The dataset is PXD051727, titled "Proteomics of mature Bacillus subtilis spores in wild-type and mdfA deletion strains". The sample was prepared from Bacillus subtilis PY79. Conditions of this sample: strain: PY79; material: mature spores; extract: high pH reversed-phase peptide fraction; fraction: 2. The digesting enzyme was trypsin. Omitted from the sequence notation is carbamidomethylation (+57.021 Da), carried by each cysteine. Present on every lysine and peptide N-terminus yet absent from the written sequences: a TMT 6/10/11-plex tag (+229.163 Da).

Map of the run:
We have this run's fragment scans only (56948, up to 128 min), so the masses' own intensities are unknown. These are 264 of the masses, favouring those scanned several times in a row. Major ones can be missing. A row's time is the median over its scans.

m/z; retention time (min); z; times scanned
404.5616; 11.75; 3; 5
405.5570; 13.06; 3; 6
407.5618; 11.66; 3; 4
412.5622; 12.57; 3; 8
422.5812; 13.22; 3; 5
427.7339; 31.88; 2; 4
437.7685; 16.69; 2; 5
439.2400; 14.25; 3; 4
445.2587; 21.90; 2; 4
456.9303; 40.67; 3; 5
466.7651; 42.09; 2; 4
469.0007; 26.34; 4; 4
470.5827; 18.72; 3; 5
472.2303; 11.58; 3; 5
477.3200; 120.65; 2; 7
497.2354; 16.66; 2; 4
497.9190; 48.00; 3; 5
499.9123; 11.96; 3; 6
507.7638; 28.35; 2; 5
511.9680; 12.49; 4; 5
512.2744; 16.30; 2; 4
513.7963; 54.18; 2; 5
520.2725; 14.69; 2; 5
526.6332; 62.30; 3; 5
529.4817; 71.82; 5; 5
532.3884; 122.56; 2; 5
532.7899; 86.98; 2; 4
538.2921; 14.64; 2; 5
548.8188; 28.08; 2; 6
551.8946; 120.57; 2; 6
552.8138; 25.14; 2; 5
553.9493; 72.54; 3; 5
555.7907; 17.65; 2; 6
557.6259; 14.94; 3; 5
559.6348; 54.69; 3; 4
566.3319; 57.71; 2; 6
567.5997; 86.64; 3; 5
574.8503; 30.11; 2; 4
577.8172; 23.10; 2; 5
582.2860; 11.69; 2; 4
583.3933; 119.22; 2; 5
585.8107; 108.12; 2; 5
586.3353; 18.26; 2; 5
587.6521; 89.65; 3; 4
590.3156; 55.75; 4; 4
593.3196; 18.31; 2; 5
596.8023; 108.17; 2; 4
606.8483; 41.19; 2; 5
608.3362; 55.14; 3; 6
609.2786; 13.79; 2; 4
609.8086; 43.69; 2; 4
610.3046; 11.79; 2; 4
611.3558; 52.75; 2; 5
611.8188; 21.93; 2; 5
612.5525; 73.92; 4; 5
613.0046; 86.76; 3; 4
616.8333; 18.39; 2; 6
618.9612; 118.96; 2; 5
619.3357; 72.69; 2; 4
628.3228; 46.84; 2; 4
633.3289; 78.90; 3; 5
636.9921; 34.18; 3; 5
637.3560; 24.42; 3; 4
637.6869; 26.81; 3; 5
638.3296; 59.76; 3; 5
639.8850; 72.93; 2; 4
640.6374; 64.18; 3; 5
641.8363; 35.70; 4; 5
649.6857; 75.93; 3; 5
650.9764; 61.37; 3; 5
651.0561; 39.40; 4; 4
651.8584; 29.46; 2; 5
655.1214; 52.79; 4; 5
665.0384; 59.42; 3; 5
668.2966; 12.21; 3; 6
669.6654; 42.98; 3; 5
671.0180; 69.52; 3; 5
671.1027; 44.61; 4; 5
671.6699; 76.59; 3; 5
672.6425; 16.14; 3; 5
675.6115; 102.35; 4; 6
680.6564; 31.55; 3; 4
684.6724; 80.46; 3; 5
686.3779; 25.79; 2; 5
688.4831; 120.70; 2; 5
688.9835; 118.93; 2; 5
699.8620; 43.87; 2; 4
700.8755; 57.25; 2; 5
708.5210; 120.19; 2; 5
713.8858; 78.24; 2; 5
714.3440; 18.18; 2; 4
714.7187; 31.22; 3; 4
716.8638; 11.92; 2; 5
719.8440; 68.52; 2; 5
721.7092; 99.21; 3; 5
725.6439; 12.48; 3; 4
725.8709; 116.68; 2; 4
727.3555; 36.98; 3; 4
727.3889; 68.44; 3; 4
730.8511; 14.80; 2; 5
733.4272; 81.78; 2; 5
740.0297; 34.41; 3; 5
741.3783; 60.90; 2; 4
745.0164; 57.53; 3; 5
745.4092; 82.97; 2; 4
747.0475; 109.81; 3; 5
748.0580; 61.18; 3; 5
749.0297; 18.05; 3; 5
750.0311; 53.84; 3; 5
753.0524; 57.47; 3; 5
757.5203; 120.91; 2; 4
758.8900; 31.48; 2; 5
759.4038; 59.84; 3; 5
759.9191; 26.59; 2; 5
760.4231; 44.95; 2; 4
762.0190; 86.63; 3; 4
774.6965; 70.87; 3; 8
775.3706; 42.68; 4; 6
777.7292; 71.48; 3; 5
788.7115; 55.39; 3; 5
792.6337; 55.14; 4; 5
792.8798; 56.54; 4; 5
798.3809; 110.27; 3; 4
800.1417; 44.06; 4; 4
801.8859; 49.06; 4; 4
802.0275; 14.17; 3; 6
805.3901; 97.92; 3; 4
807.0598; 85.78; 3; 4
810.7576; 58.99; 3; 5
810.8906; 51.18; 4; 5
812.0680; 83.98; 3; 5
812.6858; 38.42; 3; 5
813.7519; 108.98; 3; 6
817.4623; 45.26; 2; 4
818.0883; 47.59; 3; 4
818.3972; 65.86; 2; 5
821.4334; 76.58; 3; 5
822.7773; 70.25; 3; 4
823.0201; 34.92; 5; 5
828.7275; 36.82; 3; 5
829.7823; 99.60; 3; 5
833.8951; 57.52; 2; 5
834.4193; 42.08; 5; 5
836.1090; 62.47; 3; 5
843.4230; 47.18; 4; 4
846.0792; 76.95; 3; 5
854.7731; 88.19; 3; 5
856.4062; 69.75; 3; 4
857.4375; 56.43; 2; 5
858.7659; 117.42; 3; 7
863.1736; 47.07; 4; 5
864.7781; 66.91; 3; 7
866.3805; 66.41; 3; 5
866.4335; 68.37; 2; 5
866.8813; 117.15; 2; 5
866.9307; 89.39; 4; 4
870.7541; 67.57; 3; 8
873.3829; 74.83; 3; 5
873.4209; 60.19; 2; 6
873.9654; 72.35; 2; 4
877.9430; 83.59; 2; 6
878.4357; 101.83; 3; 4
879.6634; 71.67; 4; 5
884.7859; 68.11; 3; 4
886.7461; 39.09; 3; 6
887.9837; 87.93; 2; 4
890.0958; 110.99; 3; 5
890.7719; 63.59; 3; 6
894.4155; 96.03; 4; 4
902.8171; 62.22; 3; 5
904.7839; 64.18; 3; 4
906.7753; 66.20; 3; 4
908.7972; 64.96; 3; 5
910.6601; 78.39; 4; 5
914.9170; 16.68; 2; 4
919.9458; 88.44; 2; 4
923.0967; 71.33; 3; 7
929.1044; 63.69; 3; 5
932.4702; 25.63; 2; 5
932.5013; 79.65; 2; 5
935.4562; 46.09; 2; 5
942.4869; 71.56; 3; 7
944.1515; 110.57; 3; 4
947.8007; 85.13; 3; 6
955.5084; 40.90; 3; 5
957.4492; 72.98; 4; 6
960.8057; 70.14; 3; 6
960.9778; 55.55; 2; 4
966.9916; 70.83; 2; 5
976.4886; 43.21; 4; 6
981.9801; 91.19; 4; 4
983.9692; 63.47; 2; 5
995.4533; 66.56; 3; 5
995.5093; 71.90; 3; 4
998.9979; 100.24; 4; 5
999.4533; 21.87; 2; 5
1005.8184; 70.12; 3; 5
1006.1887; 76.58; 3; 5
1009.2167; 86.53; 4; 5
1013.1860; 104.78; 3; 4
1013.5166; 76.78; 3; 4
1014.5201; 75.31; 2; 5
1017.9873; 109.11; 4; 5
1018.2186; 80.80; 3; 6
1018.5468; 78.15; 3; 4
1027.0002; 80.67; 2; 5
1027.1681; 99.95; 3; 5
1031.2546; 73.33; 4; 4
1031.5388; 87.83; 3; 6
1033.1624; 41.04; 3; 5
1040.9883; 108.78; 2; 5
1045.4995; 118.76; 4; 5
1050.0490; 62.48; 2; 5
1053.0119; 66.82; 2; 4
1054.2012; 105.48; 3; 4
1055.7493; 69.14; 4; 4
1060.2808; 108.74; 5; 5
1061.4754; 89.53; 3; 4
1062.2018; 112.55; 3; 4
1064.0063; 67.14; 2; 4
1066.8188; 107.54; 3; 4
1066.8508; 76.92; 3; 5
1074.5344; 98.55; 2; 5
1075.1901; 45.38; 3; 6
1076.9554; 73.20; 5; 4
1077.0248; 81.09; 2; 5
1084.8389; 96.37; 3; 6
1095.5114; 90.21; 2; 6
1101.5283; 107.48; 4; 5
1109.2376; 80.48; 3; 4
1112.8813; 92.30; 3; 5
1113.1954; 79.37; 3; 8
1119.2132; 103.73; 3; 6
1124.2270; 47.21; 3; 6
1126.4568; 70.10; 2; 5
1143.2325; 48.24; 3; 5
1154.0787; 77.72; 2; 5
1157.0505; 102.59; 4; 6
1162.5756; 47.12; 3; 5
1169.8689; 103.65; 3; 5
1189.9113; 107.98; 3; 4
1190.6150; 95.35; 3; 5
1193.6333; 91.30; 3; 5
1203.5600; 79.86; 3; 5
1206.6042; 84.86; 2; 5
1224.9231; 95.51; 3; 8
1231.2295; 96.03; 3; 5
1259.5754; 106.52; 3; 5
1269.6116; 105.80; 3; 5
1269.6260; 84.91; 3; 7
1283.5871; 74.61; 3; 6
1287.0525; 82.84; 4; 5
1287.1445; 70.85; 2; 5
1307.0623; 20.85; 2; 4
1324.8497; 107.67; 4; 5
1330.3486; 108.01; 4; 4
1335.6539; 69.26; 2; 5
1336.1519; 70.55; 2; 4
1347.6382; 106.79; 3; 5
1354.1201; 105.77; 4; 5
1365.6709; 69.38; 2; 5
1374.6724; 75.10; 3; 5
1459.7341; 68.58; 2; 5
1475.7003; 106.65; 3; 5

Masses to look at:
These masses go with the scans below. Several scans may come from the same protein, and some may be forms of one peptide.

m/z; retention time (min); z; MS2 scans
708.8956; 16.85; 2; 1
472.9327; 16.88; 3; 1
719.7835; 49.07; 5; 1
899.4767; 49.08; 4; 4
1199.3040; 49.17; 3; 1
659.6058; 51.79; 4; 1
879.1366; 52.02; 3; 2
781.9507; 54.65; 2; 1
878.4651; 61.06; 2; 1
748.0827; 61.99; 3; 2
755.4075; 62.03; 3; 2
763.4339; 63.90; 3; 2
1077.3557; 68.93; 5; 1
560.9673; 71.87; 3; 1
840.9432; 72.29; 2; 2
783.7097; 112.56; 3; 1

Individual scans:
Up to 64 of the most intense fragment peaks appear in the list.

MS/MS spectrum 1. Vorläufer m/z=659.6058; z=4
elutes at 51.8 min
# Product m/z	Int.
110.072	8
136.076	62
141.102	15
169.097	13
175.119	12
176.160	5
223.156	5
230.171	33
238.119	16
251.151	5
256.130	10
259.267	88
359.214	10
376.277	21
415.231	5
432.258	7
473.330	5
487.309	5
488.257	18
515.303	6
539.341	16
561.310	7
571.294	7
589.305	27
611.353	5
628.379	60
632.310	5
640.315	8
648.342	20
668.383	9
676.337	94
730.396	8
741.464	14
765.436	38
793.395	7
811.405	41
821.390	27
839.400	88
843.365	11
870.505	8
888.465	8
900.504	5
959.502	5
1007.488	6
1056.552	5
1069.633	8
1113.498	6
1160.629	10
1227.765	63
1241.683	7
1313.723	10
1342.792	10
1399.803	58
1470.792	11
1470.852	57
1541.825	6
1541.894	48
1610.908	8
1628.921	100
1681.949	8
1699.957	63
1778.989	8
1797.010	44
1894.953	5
ID: EETSYPASAAGDKEIPVTGVR (confidence 0.99)
From: Lipoamide acyltransferase component of branched-chain alpha-keto acid dehydrogenase complex (bfmBB, P37942)
Peaks accounted for:
* 136.076 = imm. Y
* 141.102 = internal PA-CO
* 169.097 = internal PA
* 175.119 = y1
* 230.171 = tag ion
* 238.119 = internal PAS-H2O
* 256.130 = internal PAS
* 359.214 = b1
* 415.231 = y4-NH3
* 432.258 = y4
* 487.309 = internal KE
* 488.257 = b2
* 561.310 = a3
* 571.294 = b3-H2O
* 589.305 = b3
* 611.353 = y6-NH3
* 628.379 = y6
* 648.342 = a4
* 676.337 = b4
* 741.464 = y7
* 811.405 = a5
* 821.390 = b5-H2O
* 839.400 = b5
* 870.505 = y8
* 1007.488 = b7
* 1227.765 = y9
* 1342.792 = y10
* 1399.803 = y11
* 1470.852 = y12
* 1541.894 = y13
* 1610.908 = y14-H2O
* 1628.921 = y14
* 1681.949 = y15-H2O
* 1699.957 = y15
* 1778.989 = y16-H2O
* 1797.010 = y16
* 1894.953 = b14

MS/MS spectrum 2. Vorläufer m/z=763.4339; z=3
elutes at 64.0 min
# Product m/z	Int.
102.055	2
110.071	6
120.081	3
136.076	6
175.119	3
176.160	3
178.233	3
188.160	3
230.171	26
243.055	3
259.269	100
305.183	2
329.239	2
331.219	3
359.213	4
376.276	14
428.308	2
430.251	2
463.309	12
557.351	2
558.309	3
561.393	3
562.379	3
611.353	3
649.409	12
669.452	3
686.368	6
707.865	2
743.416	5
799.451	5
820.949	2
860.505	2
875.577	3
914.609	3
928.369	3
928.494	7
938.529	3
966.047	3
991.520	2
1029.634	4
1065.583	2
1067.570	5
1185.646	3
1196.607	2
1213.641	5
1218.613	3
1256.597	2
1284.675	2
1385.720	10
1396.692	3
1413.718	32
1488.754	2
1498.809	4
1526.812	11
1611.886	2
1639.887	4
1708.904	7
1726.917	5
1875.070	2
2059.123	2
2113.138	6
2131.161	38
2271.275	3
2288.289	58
ID: EAQQIREEAEIISVSK (confidence 0.99)
From: Septum site-determining protein MinC (minC, Q01463)
Peaks accounted for:
* 102.055 = imm. E
* 230.171 = tag ion
* 331.219 = a1
* 359.213 = b1
* 376.276 = y1
* 430.251 = b2
* 463.309 = y2
* 558.309 = b3
* 562.379 = y3
* 649.409 = y4
* 686.368 = b4
* 799.451 = b5
* 875.577 = y6
* 938.529 = b6-NH3
* 1067.570 = b7-NH3
* 1185.646 = a8
* 1196.607 = b8-NH3
* 1213.641 = b8
* 1284.675 = b9
* 1385.720 = a10
* 1396.692 = b10-NH3
* 1413.718 = b10
* 1498.809 = a11
* 1526.812 = b11
* 1611.886 = a12
* 1639.887 = b12
* 1708.904 = b13-H2O
* 1726.917 = b13
* 2288.289 = precursor

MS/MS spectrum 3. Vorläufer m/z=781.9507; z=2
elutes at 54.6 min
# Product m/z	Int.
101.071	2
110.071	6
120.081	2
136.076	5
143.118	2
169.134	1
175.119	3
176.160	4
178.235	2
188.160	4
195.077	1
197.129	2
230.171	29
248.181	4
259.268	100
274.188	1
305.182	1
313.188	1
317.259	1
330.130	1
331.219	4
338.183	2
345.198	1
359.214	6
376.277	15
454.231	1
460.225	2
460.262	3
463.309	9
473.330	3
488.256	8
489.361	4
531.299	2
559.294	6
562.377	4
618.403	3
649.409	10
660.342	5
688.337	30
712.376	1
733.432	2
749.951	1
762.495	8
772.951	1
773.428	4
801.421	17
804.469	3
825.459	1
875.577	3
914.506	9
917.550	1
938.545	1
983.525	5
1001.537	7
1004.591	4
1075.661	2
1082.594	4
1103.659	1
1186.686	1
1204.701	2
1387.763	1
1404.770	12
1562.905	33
Relative to scan 2, this peptide measures about 725.39 Da lighter. Shared peaks include that scan's b1, y1, y2, y3, y4 and y6. Shifted by that mass: scan 2's b8 to 488.256 (b2 here), b9 to 559.294 (b3 here), b10 to 688.337 (b4 here), b11 to 801.421 (b5 here), b12 to 914.506 (b6 here).
ID: EEAEIISVSK (confidence 0.90)
From: Septum site-determining protein MinC (minC, Q01463)
Peaks accounted for:
* 230.171 = tag ion
* 330.130 = internal EAE
* 331.219 = a1
* 359.214 = b1
* 376.277 = y1
* 460.262 = a2
* 463.309 = y2
* 488.256 = b2
* 531.299 = a3
* 559.294 = b3
* 562.377 = y3
* 649.409 = y4
* 660.342 = a4
* 688.337 = b4
* 762.495 = y5
* 772.951 = precursor-H2O^2
* 773.428 = a5
* 801.421 = b5
* 875.577 = y6
* 914.506 = b6
* 983.525 = b7-H2O
* 1001.537 = b7
* 1075.661 = y8
* 1082.594 = b8-H2O
* 1186.686 = y9-H2O
* 1204.701 = y9
* 1562.905 = precursor

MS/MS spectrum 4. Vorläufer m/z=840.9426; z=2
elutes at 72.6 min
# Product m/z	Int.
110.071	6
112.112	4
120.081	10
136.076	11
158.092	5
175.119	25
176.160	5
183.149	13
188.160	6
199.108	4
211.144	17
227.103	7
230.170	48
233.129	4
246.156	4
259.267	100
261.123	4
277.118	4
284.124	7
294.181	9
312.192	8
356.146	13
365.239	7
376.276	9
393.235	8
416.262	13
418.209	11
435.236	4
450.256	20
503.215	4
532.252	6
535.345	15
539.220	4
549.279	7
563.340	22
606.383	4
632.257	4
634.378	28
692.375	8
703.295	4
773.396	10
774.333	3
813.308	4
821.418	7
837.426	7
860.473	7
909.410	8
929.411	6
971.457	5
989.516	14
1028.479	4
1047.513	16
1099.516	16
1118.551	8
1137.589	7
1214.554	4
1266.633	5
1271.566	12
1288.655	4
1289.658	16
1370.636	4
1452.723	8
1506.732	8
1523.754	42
ID: YGLAPEEFEAAVR (confidence 0.99)
From: Phosphoserine phosphatase (serB, P94512)
Peaks accounted for:
* 120.081 = imm. F
* 136.076 = imm. Y
* 158.092 = y1-NH3
* 175.119 = y1
* 230.170 = tag ion
* 356.146 = internal PEE
* 365.239 = a1
* 393.235 = b1
* 416.262 = y4
* 450.256 = b2
* 503.215 = internal PEEF
* 535.345 = a3
* 563.340 = b3
* 606.383 = a4
* 632.257 = internal PEEFE
* 634.378 = b4
* 692.375 = y6
* 703.295 = internal PEEFEA
* 821.418 = y7
* 860.473 = b6
* 989.516 = b7
* 1047.513 = y9
* 1118.551 = y10
* 1288.655 = y12

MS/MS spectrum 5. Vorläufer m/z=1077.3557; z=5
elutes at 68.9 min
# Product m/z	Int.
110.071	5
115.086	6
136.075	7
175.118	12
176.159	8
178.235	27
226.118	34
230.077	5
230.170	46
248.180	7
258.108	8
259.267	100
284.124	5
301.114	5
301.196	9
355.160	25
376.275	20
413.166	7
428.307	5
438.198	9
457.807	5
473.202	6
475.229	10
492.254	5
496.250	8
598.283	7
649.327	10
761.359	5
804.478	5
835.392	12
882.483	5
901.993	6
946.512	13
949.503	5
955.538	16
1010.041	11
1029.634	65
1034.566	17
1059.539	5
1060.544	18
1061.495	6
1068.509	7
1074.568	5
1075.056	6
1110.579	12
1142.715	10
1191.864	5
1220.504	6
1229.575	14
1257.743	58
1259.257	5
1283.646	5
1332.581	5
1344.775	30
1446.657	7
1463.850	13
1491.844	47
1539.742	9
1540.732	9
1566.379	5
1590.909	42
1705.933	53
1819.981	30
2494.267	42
ID: not identified

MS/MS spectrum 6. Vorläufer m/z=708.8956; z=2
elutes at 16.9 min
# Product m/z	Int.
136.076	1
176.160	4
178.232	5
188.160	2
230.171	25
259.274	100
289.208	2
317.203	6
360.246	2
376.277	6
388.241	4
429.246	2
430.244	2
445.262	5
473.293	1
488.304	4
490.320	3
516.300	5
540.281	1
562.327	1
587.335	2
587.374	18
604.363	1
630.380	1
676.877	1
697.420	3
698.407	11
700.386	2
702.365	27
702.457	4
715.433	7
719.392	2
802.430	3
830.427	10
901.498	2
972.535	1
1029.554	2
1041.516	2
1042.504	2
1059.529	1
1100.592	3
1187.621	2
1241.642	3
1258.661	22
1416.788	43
ID: SAGAADQPNK (confidence 0.99)
From: Lipoamide acyltransferase component of branched-chain alpha-keto acid dehydrogenase complex (bfmBB, P37942)
Peaks accounted for:
* 230.171 = tag ion
* 289.208 = a1
* 317.203 = b1
* 360.246 = a2
* 376.277 = y1
* 388.241 = b2
* 445.262 = b3
* 473.293 = y2-NH3
* 488.304 = a4
* 490.320 = y2
* 516.300 = b4
* 587.335 = b5
* 587.374 = y3
* 697.420 = y4-H2O
* 698.407 = y4-NH3
* 700.386 = precursor-NH3^2
* 702.365 = b6
* 715.433 = y4
* 802.430 = a7
* 830.427 = b7
* 901.498 = y6
* 972.535 = y7
* 1029.554 = y8
* 1041.516 = b9
* 1100.592 = y9
* 1416.788 = precursor

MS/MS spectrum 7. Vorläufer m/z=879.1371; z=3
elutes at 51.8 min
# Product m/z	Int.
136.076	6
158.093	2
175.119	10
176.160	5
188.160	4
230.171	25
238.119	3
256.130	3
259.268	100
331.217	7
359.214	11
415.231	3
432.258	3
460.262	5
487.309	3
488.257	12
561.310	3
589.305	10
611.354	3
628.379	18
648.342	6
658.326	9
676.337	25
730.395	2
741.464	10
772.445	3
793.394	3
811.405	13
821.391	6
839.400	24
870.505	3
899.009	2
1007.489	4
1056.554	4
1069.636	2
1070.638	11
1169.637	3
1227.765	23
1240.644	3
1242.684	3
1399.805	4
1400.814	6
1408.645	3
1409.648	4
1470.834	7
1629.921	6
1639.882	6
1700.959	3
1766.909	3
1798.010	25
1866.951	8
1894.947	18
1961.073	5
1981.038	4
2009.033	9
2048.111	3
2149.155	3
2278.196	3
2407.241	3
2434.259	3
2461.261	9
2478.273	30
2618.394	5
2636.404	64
Same neutral mass as scan 1, in a different charge state and at about the same time. The peaks in common include that scan's b14, y1, y4, y6, y7, y8, y9 and y11.
ID: EETSYPASAAGDKEIPVTGVR (confidence 0.99)
From: Lipoamide acyltransferase component of branched-chain alpha-keto acid dehydrogenase complex (bfmBB, P37942)
Peaks accounted for:
* 136.076 = imm. Y
* 158.093 = y1-NH3
* 175.119 = y1
* 230.171 = tag ion
* 238.119 = internal PAS-H2O
* 256.130 = internal PAS
* 331.217 = a1
* 359.214 = b1
* 415.231 = y4-NH3
* 432.258 = y4
* 460.262 = a2
* 488.257 = b2
* 561.310 = a3
* 589.305 = b3
* 611.354 = y6-NH3
* 628.379 = y6
* 648.342 = a4
* 658.326 = b4-H2O
* 676.337 = b4
* 741.464 = y7
* 811.405 = a5
* 821.391 = b5-H2O
* 839.400 = b5
* 870.505 = y8
* 899.009 = y16^2
* 1007.489 = b7
* 1227.765 = y9
* 1399.805 = y11
* 1400.814 = y11 13C
* 1408.645 = b12
* 1409.648 = b12 13C
* 1866.951 = a14
* 1894.947 = b14

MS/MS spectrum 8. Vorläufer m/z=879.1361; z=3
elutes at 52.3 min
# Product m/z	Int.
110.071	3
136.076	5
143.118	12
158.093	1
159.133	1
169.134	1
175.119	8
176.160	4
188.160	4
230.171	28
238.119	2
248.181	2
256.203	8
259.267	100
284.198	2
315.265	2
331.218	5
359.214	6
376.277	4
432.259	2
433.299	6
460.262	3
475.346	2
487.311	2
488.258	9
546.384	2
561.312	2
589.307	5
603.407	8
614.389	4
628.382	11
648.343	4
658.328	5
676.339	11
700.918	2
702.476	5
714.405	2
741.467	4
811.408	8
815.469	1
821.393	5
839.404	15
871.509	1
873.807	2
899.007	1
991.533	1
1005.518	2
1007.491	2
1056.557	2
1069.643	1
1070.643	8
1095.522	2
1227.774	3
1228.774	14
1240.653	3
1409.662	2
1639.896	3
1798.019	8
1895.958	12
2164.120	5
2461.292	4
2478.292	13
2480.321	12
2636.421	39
The same precursor as scan 7. Shared peaks include scan 7's b5, b7, y1, y4, y6, y7, y9 and y16^2.
ID: EETSYPASAAGDKEIPVTGVR (confidence 0.99)
From: Lipoamide acyltransferase component of branched-chain alpha-keto acid dehydrogenase complex (bfmBB, P37942)
Peaks accounted for:
* 136.076 = imm. Y
* 158.093 = y1-NH3
* 175.119 = y1
* 230.171 = tag ion
* 331.218 = a1
* 359.214 = b1
* 432.259 = y4
* 460.262 = a2
* 488.258 = b2
* 561.312 = a3
* 589.307 = b3
* 614.389 = y9^2
* 628.382 = y6
* 648.343 = a4
* 658.328 = b4-H2O
* 676.339 = b4
* 741.467 = y7
* 811.408 = a5
* 821.393 = b5-H2O
* 839.404 = b5
* 899.007 = y16^2
* 1007.491 = b7
* 1227.774 = y9
* 2461.292 = b20

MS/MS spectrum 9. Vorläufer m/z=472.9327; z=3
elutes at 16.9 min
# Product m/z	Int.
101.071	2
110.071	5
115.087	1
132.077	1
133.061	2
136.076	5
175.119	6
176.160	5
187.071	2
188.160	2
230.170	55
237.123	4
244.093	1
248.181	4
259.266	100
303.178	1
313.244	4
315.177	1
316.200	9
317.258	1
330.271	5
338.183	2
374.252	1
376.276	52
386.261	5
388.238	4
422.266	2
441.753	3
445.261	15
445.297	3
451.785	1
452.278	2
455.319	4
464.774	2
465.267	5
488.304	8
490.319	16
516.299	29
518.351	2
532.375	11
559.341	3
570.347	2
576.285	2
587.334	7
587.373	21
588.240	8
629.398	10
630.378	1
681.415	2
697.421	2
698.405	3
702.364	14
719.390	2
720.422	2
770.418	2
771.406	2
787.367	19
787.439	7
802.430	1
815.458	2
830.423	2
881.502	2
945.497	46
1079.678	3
Same neutral mass as scan 6, at another charge and at about the same time. The peaks in common include scan 6's b3, b4, b5, b6, b7, y1, y2 and y3.
ID: SAGAADQPNK (confidence 0.99)
From: Lipoamide acyltransferase component of branched-chain alpha-keto acid dehydrogenase complex (bfmBB, P37942)
Peaks accounted for:
* 101.071 = imm. Q
* 230.170 = tag ion
* 376.276 = y1
* 388.238 = b2
* 445.261 = b3
* 488.304 = a4
* 490.319 = y2
* 516.299 = b4
* 559.341 = a5
* 570.347 = y3-NH3
* 587.334 = b5
* 587.373 = y3
* 697.421 = y4-H2O
* 698.405 = y4-NH3
* 702.364 = b6
* 802.430 = a7
* 830.423 = b7

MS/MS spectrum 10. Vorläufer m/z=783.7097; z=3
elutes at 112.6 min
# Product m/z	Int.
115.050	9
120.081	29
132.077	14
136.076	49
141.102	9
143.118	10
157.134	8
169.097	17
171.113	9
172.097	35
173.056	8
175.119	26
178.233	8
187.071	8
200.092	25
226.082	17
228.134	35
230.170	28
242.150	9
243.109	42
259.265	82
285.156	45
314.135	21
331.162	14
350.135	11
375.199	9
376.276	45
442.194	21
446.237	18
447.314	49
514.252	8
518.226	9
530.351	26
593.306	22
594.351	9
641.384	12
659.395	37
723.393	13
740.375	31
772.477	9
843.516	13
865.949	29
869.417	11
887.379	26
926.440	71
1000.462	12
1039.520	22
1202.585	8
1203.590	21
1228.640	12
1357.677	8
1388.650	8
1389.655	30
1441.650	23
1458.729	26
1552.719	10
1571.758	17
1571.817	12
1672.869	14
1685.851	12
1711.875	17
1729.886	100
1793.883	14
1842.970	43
ID: GIDDPAYGEYLGEFFAAER (confidence 0.99)
From: Phosphoserine phosphatase (serB, P94512)
Peaks accounted for:
* 120.081 = imm. F
* 136.076 = imm. Y
* 175.119 = y1
* 230.170 = tag ion
* 350.135 = internal YGE
* 375.199 = y3
* 446.237 = y4
* 518.226 = internal PAYGE
* 593.306 = y5
* 740.375 = y6
* 869.417 = y7
* 926.440 = y8
* 1039.520 = y9
* 1202.585 = y10
* 1388.650 = y12

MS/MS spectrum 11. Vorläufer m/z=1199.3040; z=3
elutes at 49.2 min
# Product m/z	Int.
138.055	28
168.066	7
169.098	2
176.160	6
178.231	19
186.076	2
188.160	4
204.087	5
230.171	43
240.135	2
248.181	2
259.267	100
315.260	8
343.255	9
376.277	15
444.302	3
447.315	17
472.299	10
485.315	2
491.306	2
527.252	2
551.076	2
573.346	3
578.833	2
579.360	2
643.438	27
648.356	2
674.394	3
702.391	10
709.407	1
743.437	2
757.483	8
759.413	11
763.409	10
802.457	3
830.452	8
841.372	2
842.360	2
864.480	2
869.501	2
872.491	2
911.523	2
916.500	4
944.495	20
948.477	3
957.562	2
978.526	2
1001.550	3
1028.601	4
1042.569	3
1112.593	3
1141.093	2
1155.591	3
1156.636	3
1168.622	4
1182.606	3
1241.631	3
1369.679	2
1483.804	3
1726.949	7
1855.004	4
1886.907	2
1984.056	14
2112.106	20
ID: IETEGANPAEQKQEQPAASEAAENPVAK via the M+1 peak (confidence 0.98)
From: Lipoamide acyltransferase component of branched-chain alpha-keto acid dehydrogenase complex (bfmBB, P37942)
Peaks accounted for:
* 169.098 = internal PA
* 230.171 = tag ion
* 240.135 = internal PAA
* 315.260 = a1
* 343.255 = b1
* 376.277 = y1
* 444.302 = a2
* 447.315 = y2
* 472.299 = b2
* 527.252 = internal PAASEA
* 573.346 = b3
* 643.438 = y4
* 674.394 = a4
* 702.391 = b4
* 757.483 = y5
* 759.413 = b5
* 802.457 = a6
* 830.452 = b6
* 869.501 = y6-NH3
* 911.523 = internal PAEQKQ
* 916.500 = a7
* 944.495 = b7
* 957.562 = y7
* 1028.601 = y8
* 1112.593 = b9
* 1241.631 = b10
* 1369.679 = b11
* 1483.804 = y13
* 1726.949 = b12
* 1855.004 = b13
* 1984.056 = b14
* 2112.106 = b15

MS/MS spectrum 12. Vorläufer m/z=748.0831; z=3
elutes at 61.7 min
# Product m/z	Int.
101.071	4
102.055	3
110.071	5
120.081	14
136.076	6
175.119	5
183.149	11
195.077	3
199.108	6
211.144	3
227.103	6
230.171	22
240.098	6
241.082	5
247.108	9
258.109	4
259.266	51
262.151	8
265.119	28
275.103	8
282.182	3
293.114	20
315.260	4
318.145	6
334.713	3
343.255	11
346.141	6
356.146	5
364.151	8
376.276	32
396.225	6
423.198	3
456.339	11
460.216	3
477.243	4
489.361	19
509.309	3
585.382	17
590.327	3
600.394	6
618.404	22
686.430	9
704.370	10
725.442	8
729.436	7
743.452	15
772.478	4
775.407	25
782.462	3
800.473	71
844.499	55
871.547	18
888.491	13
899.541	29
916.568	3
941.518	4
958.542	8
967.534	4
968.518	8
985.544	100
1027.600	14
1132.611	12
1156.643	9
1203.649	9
ID: LIETGGVQEQNPEELK (confidence 0.99)
From: Lipoamide acyltransferase component of branched-chain alpha-keto acid dehydrogenase complex (bfmBB, P37942)
Peaks accounted for:
* 101.071 = imm. Q
* 102.055 = imm. E
* 199.108 = internal PE-CO
* 227.103 = internal PE
* 230.171 = tag ion
* 240.098 = internal QE-H2O
* 258.109 = internal QE
* 315.260 = a1
* 343.255 = b1
* 356.146 = internal PEE
* 376.276 = y1
* 456.339 = b2
* 489.361 = y2
* 585.382 = b3
* 600.394 = y3-H2O
* 618.404 = y3
* 686.430 = b4
* 725.442 = b5-H2O
* 729.436 = y4-H2O
* 743.452 = b5
* 772.478 = a6
* 782.462 = b6-H2O
* 800.473 = b6
* 844.499 = y5
* 871.547 = a7
* 899.541 = b7
* 941.518 = y6-NH3
* 958.542 = y6
* 1027.600 = b8
* 1156.643 = b9

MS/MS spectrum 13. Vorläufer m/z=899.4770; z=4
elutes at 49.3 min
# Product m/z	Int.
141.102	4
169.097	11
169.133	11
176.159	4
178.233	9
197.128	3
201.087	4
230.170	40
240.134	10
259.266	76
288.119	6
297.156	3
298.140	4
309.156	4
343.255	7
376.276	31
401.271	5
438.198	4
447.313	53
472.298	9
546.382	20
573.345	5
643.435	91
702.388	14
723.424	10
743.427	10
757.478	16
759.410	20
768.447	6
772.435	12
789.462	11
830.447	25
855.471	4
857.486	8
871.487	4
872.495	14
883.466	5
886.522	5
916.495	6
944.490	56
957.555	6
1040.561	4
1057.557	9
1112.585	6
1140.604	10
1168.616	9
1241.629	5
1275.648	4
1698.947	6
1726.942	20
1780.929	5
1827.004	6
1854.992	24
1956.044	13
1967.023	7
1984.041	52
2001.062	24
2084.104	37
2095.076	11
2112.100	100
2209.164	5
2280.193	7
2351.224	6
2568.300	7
ID: IETEGANPAEQKQEQPAASEAAENPVAK (confidence 0.99)
From: Lipoamide acyltransferase component of branched-chain alpha-keto acid dehydrogenase complex (bfmBB, P37942)
Peaks accounted for:
* 141.102 = internal PA-CO
* 169.097 = internal PA
* 169.133 = internal PV-CO
* 197.128 = internal PV
* 201.087 = internal AE
* 230.170 = tag ion
* 240.134 = internal PAA
* 288.119 = internal TEG
* 297.156 = internal QPA
* 298.140 = internal PAE
* 343.255 = b1
* 376.276 = y1
* 447.313 = y2
* 472.298 = b2
* 546.382 = y3
* 573.345 = b3
* 643.435 = y4
* 702.388 = b4
* 743.427 = internal EQKQ
* 757.478 = y5
* 759.410 = b5
* 830.447 = b6
* 886.522 = y6
* 916.495 = a7
* 944.490 = b7
* 957.555 = y7
* 1112.585 = b9
* 1140.604 = b17^2
* 1241.629 = b10
* 1275.648 = b20-NH3^2
* 1698.947 = a12
* 1726.942 = b12
* 1827.004 = a13
* 1854.992 = b13
* 1956.044 = a14
* 1967.023 = b14-NH3
* 1984.041 = b14
* 2084.104 = a15
* 2095.076 = b15-NH3
* 2112.100 = b15
* 2209.164 = b16
* 2280.193 = b17
* 2351.224 = b18

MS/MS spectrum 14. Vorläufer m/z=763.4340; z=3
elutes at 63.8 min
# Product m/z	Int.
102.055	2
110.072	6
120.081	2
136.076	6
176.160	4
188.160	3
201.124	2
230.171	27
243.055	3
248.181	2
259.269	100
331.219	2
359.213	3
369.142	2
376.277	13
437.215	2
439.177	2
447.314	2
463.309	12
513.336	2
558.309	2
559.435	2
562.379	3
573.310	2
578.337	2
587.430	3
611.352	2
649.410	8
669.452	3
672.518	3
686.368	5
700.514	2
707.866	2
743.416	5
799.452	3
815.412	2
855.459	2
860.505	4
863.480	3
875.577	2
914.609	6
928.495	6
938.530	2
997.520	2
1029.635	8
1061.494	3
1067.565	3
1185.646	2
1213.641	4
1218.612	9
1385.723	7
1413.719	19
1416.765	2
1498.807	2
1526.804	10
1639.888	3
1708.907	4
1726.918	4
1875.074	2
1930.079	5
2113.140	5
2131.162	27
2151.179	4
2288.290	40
The same precursor as scan 2 and at about the same time. The peaks in common include scan 2's b11, b12, b13, y1, y2, y3, y4 and y6.
ID: EAQQIREEAEIISVSK (confidence 0.99)
From: Septum site-determining protein MinC (minC, Q01463)
Peaks accounted for:
* 102.055 = imm. E
* 230.171 = tag ion
* 331.219 = a1
* 359.213 = b1
* 376.277 = y1
* 463.309 = y2
* 558.309 = b3
* 562.379 = y3
* 649.410 = y4
* 686.368 = b4
* 799.452 = b5
* 875.577 = y6
* 938.530 = b6-NH3
* 1067.565 = b7-NH3
* 1185.646 = a8
* 1213.641 = b8
* 1385.723 = a10
* 1413.719 = b10
* 1498.807 = a11
* 1526.804 = b11
* 1639.888 = b12
* 1708.907 = b13-H2O
* 1726.918 = b13
* 1930.079 = y15
* 2288.290 = precursor

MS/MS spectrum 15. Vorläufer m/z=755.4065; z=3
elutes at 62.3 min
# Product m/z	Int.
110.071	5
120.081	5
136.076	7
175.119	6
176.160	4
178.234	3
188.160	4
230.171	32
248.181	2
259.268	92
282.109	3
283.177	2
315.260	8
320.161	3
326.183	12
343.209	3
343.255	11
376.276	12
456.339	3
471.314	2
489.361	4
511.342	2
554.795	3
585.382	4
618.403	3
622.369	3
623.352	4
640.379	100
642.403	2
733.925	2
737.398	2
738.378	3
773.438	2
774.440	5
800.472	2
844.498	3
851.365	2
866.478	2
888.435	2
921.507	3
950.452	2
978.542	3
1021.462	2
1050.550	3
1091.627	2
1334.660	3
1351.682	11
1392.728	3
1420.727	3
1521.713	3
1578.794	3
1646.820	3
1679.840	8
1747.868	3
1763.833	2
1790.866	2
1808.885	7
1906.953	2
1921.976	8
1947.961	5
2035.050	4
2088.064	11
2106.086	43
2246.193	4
Relative to scan 12, the neutral mass is about 21.97 Da heavier. Recurring here: that scan's b1, b2, b3, b6, y1, y2, y3 and y5.
ID: LIETGGVQEQNPEELK plus a sodium ion in place of a proton (+21.982 Da), site not determined (confidence 0.90)
From: Lipoamide acyltransferase component of branched-chain alpha-keto acid dehydrogenase complex (bfmBB, P37942)
Peaks accounted for:
* 230.171 = tag ion
* 315.260 = a1
* 343.255 = b1
* 376.276 = y1
* 456.339 = b2
* 489.361 = y2
* 585.382 = b3
* 618.403 = y3
* 800.472 = b6
* 844.498 = y5
* 1392.728 = a11
* 1420.727 = b11
* 1578.794 = y12
* 1646.820 = b13
* 1679.840 = y13
* 1790.866 = y14-H2O
* 1808.885 = y14
* 1921.976 = y15

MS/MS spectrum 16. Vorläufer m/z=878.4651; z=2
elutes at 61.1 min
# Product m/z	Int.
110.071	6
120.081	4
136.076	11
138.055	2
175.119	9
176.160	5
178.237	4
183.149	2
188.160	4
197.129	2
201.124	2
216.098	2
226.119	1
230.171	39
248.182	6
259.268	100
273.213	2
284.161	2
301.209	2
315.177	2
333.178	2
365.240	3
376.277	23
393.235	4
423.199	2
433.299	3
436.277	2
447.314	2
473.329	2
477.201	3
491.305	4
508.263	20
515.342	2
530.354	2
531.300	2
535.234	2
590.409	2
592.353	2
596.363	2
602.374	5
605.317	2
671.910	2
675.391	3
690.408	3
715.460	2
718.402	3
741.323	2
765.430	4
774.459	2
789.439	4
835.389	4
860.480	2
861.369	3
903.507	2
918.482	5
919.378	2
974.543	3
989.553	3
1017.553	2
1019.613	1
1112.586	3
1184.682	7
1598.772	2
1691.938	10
ID: YDPIAEVM[Oxidation]TDK (confidence 0.99)
From: Lipoamide acyltransferase component of branched-chain alpha-keto acid dehydrogenase complex (bfmBB, P37942)
Peaks accounted for:
* 136.076 = imm. Y
* 230.171 = tag ion
* 365.240 = a1
* 376.277 = y1
* 393.235 = b1
* 477.201 = internal EVM[Oxidation]T
* 491.305 = y2
* 508.263 = b2
* 592.353 = y3
* 605.317 = b3
* 675.391 = y4-CH4SO
* 690.408 = a4
* 718.402 = b4
* 774.459 = y5-CH4SO
* 789.439 = b5
* 903.507 = y6-CH4SO
* 918.482 = b6
* 974.543 = y7-CH4SO
* 989.553 = a7
* 1017.553 = b7
* 1184.682 = y9-CH4SO

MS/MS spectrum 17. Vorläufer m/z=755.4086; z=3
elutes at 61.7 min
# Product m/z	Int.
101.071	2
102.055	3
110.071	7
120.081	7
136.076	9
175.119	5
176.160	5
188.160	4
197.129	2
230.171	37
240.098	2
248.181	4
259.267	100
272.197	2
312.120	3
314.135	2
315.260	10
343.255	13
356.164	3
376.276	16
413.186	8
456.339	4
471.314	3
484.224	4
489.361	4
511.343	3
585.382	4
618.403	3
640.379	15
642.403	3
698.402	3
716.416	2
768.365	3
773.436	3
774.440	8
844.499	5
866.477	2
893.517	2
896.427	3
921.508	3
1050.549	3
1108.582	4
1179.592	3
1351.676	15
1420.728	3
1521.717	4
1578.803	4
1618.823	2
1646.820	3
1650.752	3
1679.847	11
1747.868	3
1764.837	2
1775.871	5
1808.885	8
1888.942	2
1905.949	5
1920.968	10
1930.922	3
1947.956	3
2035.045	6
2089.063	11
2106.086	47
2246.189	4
The same precursor as scan 15. The peaks in common include scan 15's b13, y1, y2, y3, y5, y12, y13 and y14.
ID: LIETGGVQEQNPEELK plus a sodium ion in place of a proton (+21.982 Da), site not determined (confidence 0.90)
From: Lipoamide acyltransferase component of branched-chain alpha-keto acid dehydrogenase complex (bfmBB, P37942)
Peaks accounted for:
* 101.071 = imm. Q
* 102.055 = imm. E
* 230.171 = tag ion
* 315.260 = a1
* 343.255 = b1
* 376.276 = y1
* 456.339 = b2
* 489.361 = y2
* 585.382 = b3
* 618.403 = y3
* 844.499 = y5
* 896.427 = y14-NH3^2
* 1420.728 = b11
* 1578.803 = y12
* 1618.823 = a13
* 1646.820 = b13
* 1679.847 = y13
* 1747.868 = a14
* 1775.871 = b14
* 1808.885 = y14
* 1888.942 = b15

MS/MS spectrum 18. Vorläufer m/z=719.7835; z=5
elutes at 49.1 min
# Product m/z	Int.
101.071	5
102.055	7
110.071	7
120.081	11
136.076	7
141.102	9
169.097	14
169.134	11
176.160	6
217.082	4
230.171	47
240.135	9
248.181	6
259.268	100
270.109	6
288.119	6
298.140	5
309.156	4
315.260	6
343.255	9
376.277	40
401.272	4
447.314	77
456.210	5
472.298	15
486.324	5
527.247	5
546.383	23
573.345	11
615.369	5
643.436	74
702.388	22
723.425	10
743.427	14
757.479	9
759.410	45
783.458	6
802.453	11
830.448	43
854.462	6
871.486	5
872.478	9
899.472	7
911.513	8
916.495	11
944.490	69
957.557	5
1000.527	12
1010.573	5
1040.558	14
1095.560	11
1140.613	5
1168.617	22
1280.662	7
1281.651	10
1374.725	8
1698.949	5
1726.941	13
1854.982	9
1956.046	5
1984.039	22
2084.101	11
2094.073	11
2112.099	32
The same neutral mass as scan 13, in a different charge state and at about the same time. Shared peaks include that scan's b14, b15, y1, y2, y3, y4, y5 and y7.
ID: IETEGANPAEQKQEQPAASEAAENPVAK (confidence 0.99)
From: Lipoamide acyltransferase component of branched-chain alpha-keto acid dehydrogenase complex (bfmBB, P37942)
Peaks accounted for:
* 101.071 = imm. Q
* 102.055 = imm. E
* 141.102 = internal PA-CO
* 169.097 = internal PA
* 217.082 = internal SE
* 230.171 = tag ion
* 240.135 = internal PAA
* 270.109 = internal TEG-H2O
* 288.119 = internal TEG
* 298.140 = internal PAE
* 315.260 = a1
* 343.255 = b1
* 376.277 = y1
* 447.314 = y2
* 456.210 = internal PAASE
* 472.298 = b2
* 486.324 = internal QK
* 527.247 = internal PAASEA
* 546.383 = y3
* 573.345 = b3
* 615.369 = internal EQK
* 643.436 = y4
* 702.388 = b4
* 743.427 = internal EQKQ
* 757.479 = y5
* 759.410 = b5
* 783.458 = internal PAEQK
* 802.453 = a6
* 830.448 = b6
* 911.513 = internal PAEQKQ
* 916.495 = a7
* 944.490 = b7
* 957.557 = y7
* 1095.560 = b9-NH3
* 1374.725 = y22-NH3^2
* 1698.949 = a12
* 1726.941 = b12
* 1956.046 = a14
* 1984.039 = b14
* 2084.101 = a15
* 2094.073 = b15-H2O
* 2112.099 = b15

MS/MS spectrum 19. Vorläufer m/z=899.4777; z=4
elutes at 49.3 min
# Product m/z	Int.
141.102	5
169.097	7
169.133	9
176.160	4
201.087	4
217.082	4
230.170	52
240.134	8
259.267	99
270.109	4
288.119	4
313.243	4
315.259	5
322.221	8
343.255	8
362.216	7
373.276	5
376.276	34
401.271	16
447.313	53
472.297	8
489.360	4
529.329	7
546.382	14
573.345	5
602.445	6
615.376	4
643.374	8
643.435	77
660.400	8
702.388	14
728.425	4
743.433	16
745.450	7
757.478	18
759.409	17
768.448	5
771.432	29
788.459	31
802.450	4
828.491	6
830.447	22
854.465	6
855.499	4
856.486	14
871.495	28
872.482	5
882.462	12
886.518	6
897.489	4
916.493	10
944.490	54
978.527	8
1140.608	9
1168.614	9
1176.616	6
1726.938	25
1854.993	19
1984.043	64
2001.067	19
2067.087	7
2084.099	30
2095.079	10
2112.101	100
The same neutral mass as scan 18, at another charge and at about the same time. Recurring here: scan 18's b12, b14, b15, y1, y2, y3, y4 and y5.
ID: IETEGANPAEQKQEQPAASEAAENPVAK (confidence 0.99)
From: Lipoamide acyltransferase component of branched-chain alpha-keto acid dehydrogenase complex (bfmBB, P37942)
Peaks accounted for:
* 141.102 = internal PA-CO
* 169.097 = internal PA
* 201.087 = internal AE
* 217.082 = internal SE
* 230.170 = tag ion
* 240.134 = internal PAA
* 270.109 = internal TEG-H2O
* 288.119 = internal TEG
* 315.259 = a1
* 322.221 = y4^2
* 343.255 = b1
* 376.276 = y1
* 447.313 = y2
* 472.297 = b2
* 546.382 = y3
* 573.345 = b3
* 643.435 = y4
* 702.388 = b4
* 757.478 = y5
* 759.409 = b5
* 802.450 = a6
* 830.447 = b6
* 886.518 = y6
* 916.493 = a7
* 944.490 = b7
* 1140.608 = b17^2
* 1726.938 = b12
* 1854.993 = b13
* 1984.043 = b14
* 2084.099 = a15
* 2095.079 = b15-NH3
* 2112.101 = b15

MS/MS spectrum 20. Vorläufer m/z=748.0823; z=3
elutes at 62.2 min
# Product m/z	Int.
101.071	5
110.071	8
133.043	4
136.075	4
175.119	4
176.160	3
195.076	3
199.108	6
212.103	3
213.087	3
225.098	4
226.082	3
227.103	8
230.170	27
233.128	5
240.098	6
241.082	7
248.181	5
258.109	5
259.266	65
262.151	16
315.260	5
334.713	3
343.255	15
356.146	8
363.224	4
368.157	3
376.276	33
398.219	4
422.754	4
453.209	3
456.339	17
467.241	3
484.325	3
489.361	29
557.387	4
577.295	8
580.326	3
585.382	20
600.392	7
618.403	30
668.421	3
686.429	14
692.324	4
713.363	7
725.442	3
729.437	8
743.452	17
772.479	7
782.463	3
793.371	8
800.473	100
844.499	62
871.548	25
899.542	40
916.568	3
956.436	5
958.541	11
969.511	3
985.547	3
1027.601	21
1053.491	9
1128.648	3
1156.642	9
The same precursor as scan 12. Shared peaks include that scan's b7, b8, b9, y1, y2, y3, y5 and y6.
ID: LIETGGVQEQNPEELK (confidence 0.99)
From: Lipoamide acyltransferase component of branched-chain alpha-keto acid dehydrogenase complex (bfmBB, P37942)
Peaks accounted for:
* 101.071 = imm. Q
* 199.108 = internal PE-CO
* 212.103 = internal NP
* 227.103 = internal PE
* 230.170 = tag ion
* 240.098 = internal QE-H2O
* 258.109 = internal QE
* 315.260 = a1
* 343.255 = b1
* 356.146 = internal PEE
* 376.276 = y1
* 422.754 = y5^2
* 456.339 = b2
* 489.361 = y2
* 557.387 = a3
* 585.382 = b3
* 600.392 = y3-H2O
* 618.403 = y3
* 668.421 = b4-H2O
* 686.429 = b4
* 725.442 = b5-H2O
* 729.437 = y4-H2O
* 743.452 = b5
* 772.479 = a6
* 782.463 = b6-H2O
* 800.473 = b6
* 844.499 = y5
* 871.548 = a7
* 899.542 = b7
* 958.541 = y6
* 1027.601 = b8
* 1128.648 = a9
* 1156.642 = b9

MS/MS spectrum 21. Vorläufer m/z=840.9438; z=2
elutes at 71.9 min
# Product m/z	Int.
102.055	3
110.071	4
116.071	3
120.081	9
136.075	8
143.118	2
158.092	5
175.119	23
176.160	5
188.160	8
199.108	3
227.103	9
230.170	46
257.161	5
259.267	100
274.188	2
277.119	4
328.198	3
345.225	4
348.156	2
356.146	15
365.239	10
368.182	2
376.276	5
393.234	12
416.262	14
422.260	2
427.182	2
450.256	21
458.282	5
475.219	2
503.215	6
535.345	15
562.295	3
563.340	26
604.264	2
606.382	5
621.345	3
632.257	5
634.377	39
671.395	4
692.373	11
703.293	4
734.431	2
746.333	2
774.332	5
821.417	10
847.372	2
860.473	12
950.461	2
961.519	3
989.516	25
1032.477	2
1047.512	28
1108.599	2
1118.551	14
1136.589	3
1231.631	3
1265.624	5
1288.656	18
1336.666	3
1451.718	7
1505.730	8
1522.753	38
The same precursor as scan 4. Shared peaks include that scan's b7, y1, y4, y6, y7, y9, y10 and y12.
ID: YGLAPEEFEAAVR (confidence 0.99)
From: Phosphoserine phosphatase (serB, P94512)
Peaks accounted for:
* 102.055 = imm. E
* 120.081 = imm. F
* 136.075 = imm. Y
* 158.092 = y1-NH3
* 175.119 = y1
* 199.108 = internal PE-CO
* 227.103 = internal PE
* 230.170 = tag ion
* 257.161 = y2-NH3
* 274.188 = y2
* 277.119 = internal EF
* 328.198 = y3-NH3
* 345.225 = y3
* 348.156 = internal FEA
* 356.146 = internal PEE
* 365.239 = a1
* 393.234 = b1
* 416.262 = y4
* 422.260 = a2
* 427.182 = internal APEE
* 450.256 = b2
* 503.215 = internal PEEF
* 535.345 = a3
* 563.340 = b3
* 606.382 = a4
* 632.257 = internal PEEFE
* 634.377 = b4
* 692.373 = y6
* 703.293 = internal PEEFEA
* 821.417 = y7
* 860.473 = b6
* 950.461 = y8
* 961.519 = a7
* 989.516 = b7
* 1047.512 = y9
* 1118.551 = y10
* 1136.589 = b8
* 1231.631 = y11
* 1265.624 = b9
* 1288.656 = y12
* 1336.666 = b10

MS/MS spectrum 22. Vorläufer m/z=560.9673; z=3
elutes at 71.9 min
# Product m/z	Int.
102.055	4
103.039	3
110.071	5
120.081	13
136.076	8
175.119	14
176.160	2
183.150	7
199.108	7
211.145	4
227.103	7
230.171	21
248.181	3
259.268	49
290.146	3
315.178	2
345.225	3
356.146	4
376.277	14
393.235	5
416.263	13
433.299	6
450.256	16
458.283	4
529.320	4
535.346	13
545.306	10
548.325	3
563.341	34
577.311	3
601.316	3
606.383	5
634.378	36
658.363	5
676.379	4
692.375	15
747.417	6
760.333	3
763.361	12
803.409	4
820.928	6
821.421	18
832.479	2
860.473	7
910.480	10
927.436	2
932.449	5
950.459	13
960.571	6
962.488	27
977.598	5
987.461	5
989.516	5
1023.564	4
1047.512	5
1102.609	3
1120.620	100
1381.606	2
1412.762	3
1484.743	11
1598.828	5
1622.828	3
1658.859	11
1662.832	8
Same neutral mass as scan 21, in a different charge state and at about the same time. Recurring here: that scan's b7, y1, y3, y4, y6, y7, y8 and y9.
ID: YGLAPEEFEAAVR (confidence 0.99)
From: Phosphoserine phosphatase (serB, P94512)
Peaks accounted for:
* 102.055 = imm. E
* 120.081 = imm. F
* 136.076 = imm. Y
* 175.119 = y1
* 230.171 = tag ion
* 345.225 = y3
* 356.146 = internal PEE
* 393.235 = b1
* 416.263 = y4
* 450.256 = b2
* 535.346 = a3
* 545.306 = y5
* 563.341 = b3
* 606.383 = a4
* 634.378 = b4
* 692.375 = y6
* 803.409 = y7-H2O
* 821.421 = y7
* 832.479 = a6
* 860.473 = b6
* 932.449 = y8-H2O
* 950.459 = y8
* 989.516 = b7
* 1047.512 = y9

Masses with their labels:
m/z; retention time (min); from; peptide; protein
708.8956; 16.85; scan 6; SAGAADQPNK; bfmBB
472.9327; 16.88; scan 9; SAGAADQPNK; bfmBB
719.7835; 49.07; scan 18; IETEGANPAEQKQEQPAASEAAENPVAK; bfmBB
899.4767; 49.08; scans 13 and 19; IETEGANPAEQKQEQPAASEAAENPVAK; bfmBB
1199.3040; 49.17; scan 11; IETEGANPAEQKQEQPAASEAAENPVAK via the M+1 peak; bfmBB
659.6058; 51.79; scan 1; EETSYPASAAGDKEIPVTGVR; bfmBB
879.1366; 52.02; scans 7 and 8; EETSYPASAAGDKEIPVTGVR; bfmBB
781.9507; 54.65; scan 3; EEAEIISVSK; minC
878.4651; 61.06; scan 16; YDPIAEVM[Oxidation]TDK; bfmBB
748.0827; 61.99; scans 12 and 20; LIETGGVQEQNPEELK; bfmBB
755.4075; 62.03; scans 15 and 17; LIETGGVQEQNPEELK with a sodium ion in place of a proton (+21.982 Da) (unlocalised); bfmBB
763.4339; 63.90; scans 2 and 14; EAQQIREEAEIISVSK; minC
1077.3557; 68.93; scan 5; unlabelled; -
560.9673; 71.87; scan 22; YGLAPEEFEAAVR; serB
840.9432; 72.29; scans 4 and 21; YGLAPEEFEAAVR; serB
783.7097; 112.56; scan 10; GIDDPAYGEYLGEFFAAER; serB

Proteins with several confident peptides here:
- Scans 1, 6, 7, 8, 9, 11, 12, 13, 15, 16, 17, 18, 19 and 20: 5 peptides of Lipoamide acyltransferase component of branched-chain alpha-keto acid dehydrogenase complex (bfmBB, P37942). These scans cover residues 34-44, 77-114, 152-167 and 183-203 of its 424 residues.
- Scans 2, 3 and 14: 2 peptides of Septum site-determining protein MinC (minC, Q01463). These scans cover residues 95-110 of its 226 residues.
- Scans 4, 10, 21 and 22: 2 peptides of Phosphoserine phosphatase (serB, P94512). These scans cover residues 34-46 and 108-126 of its 260 residues.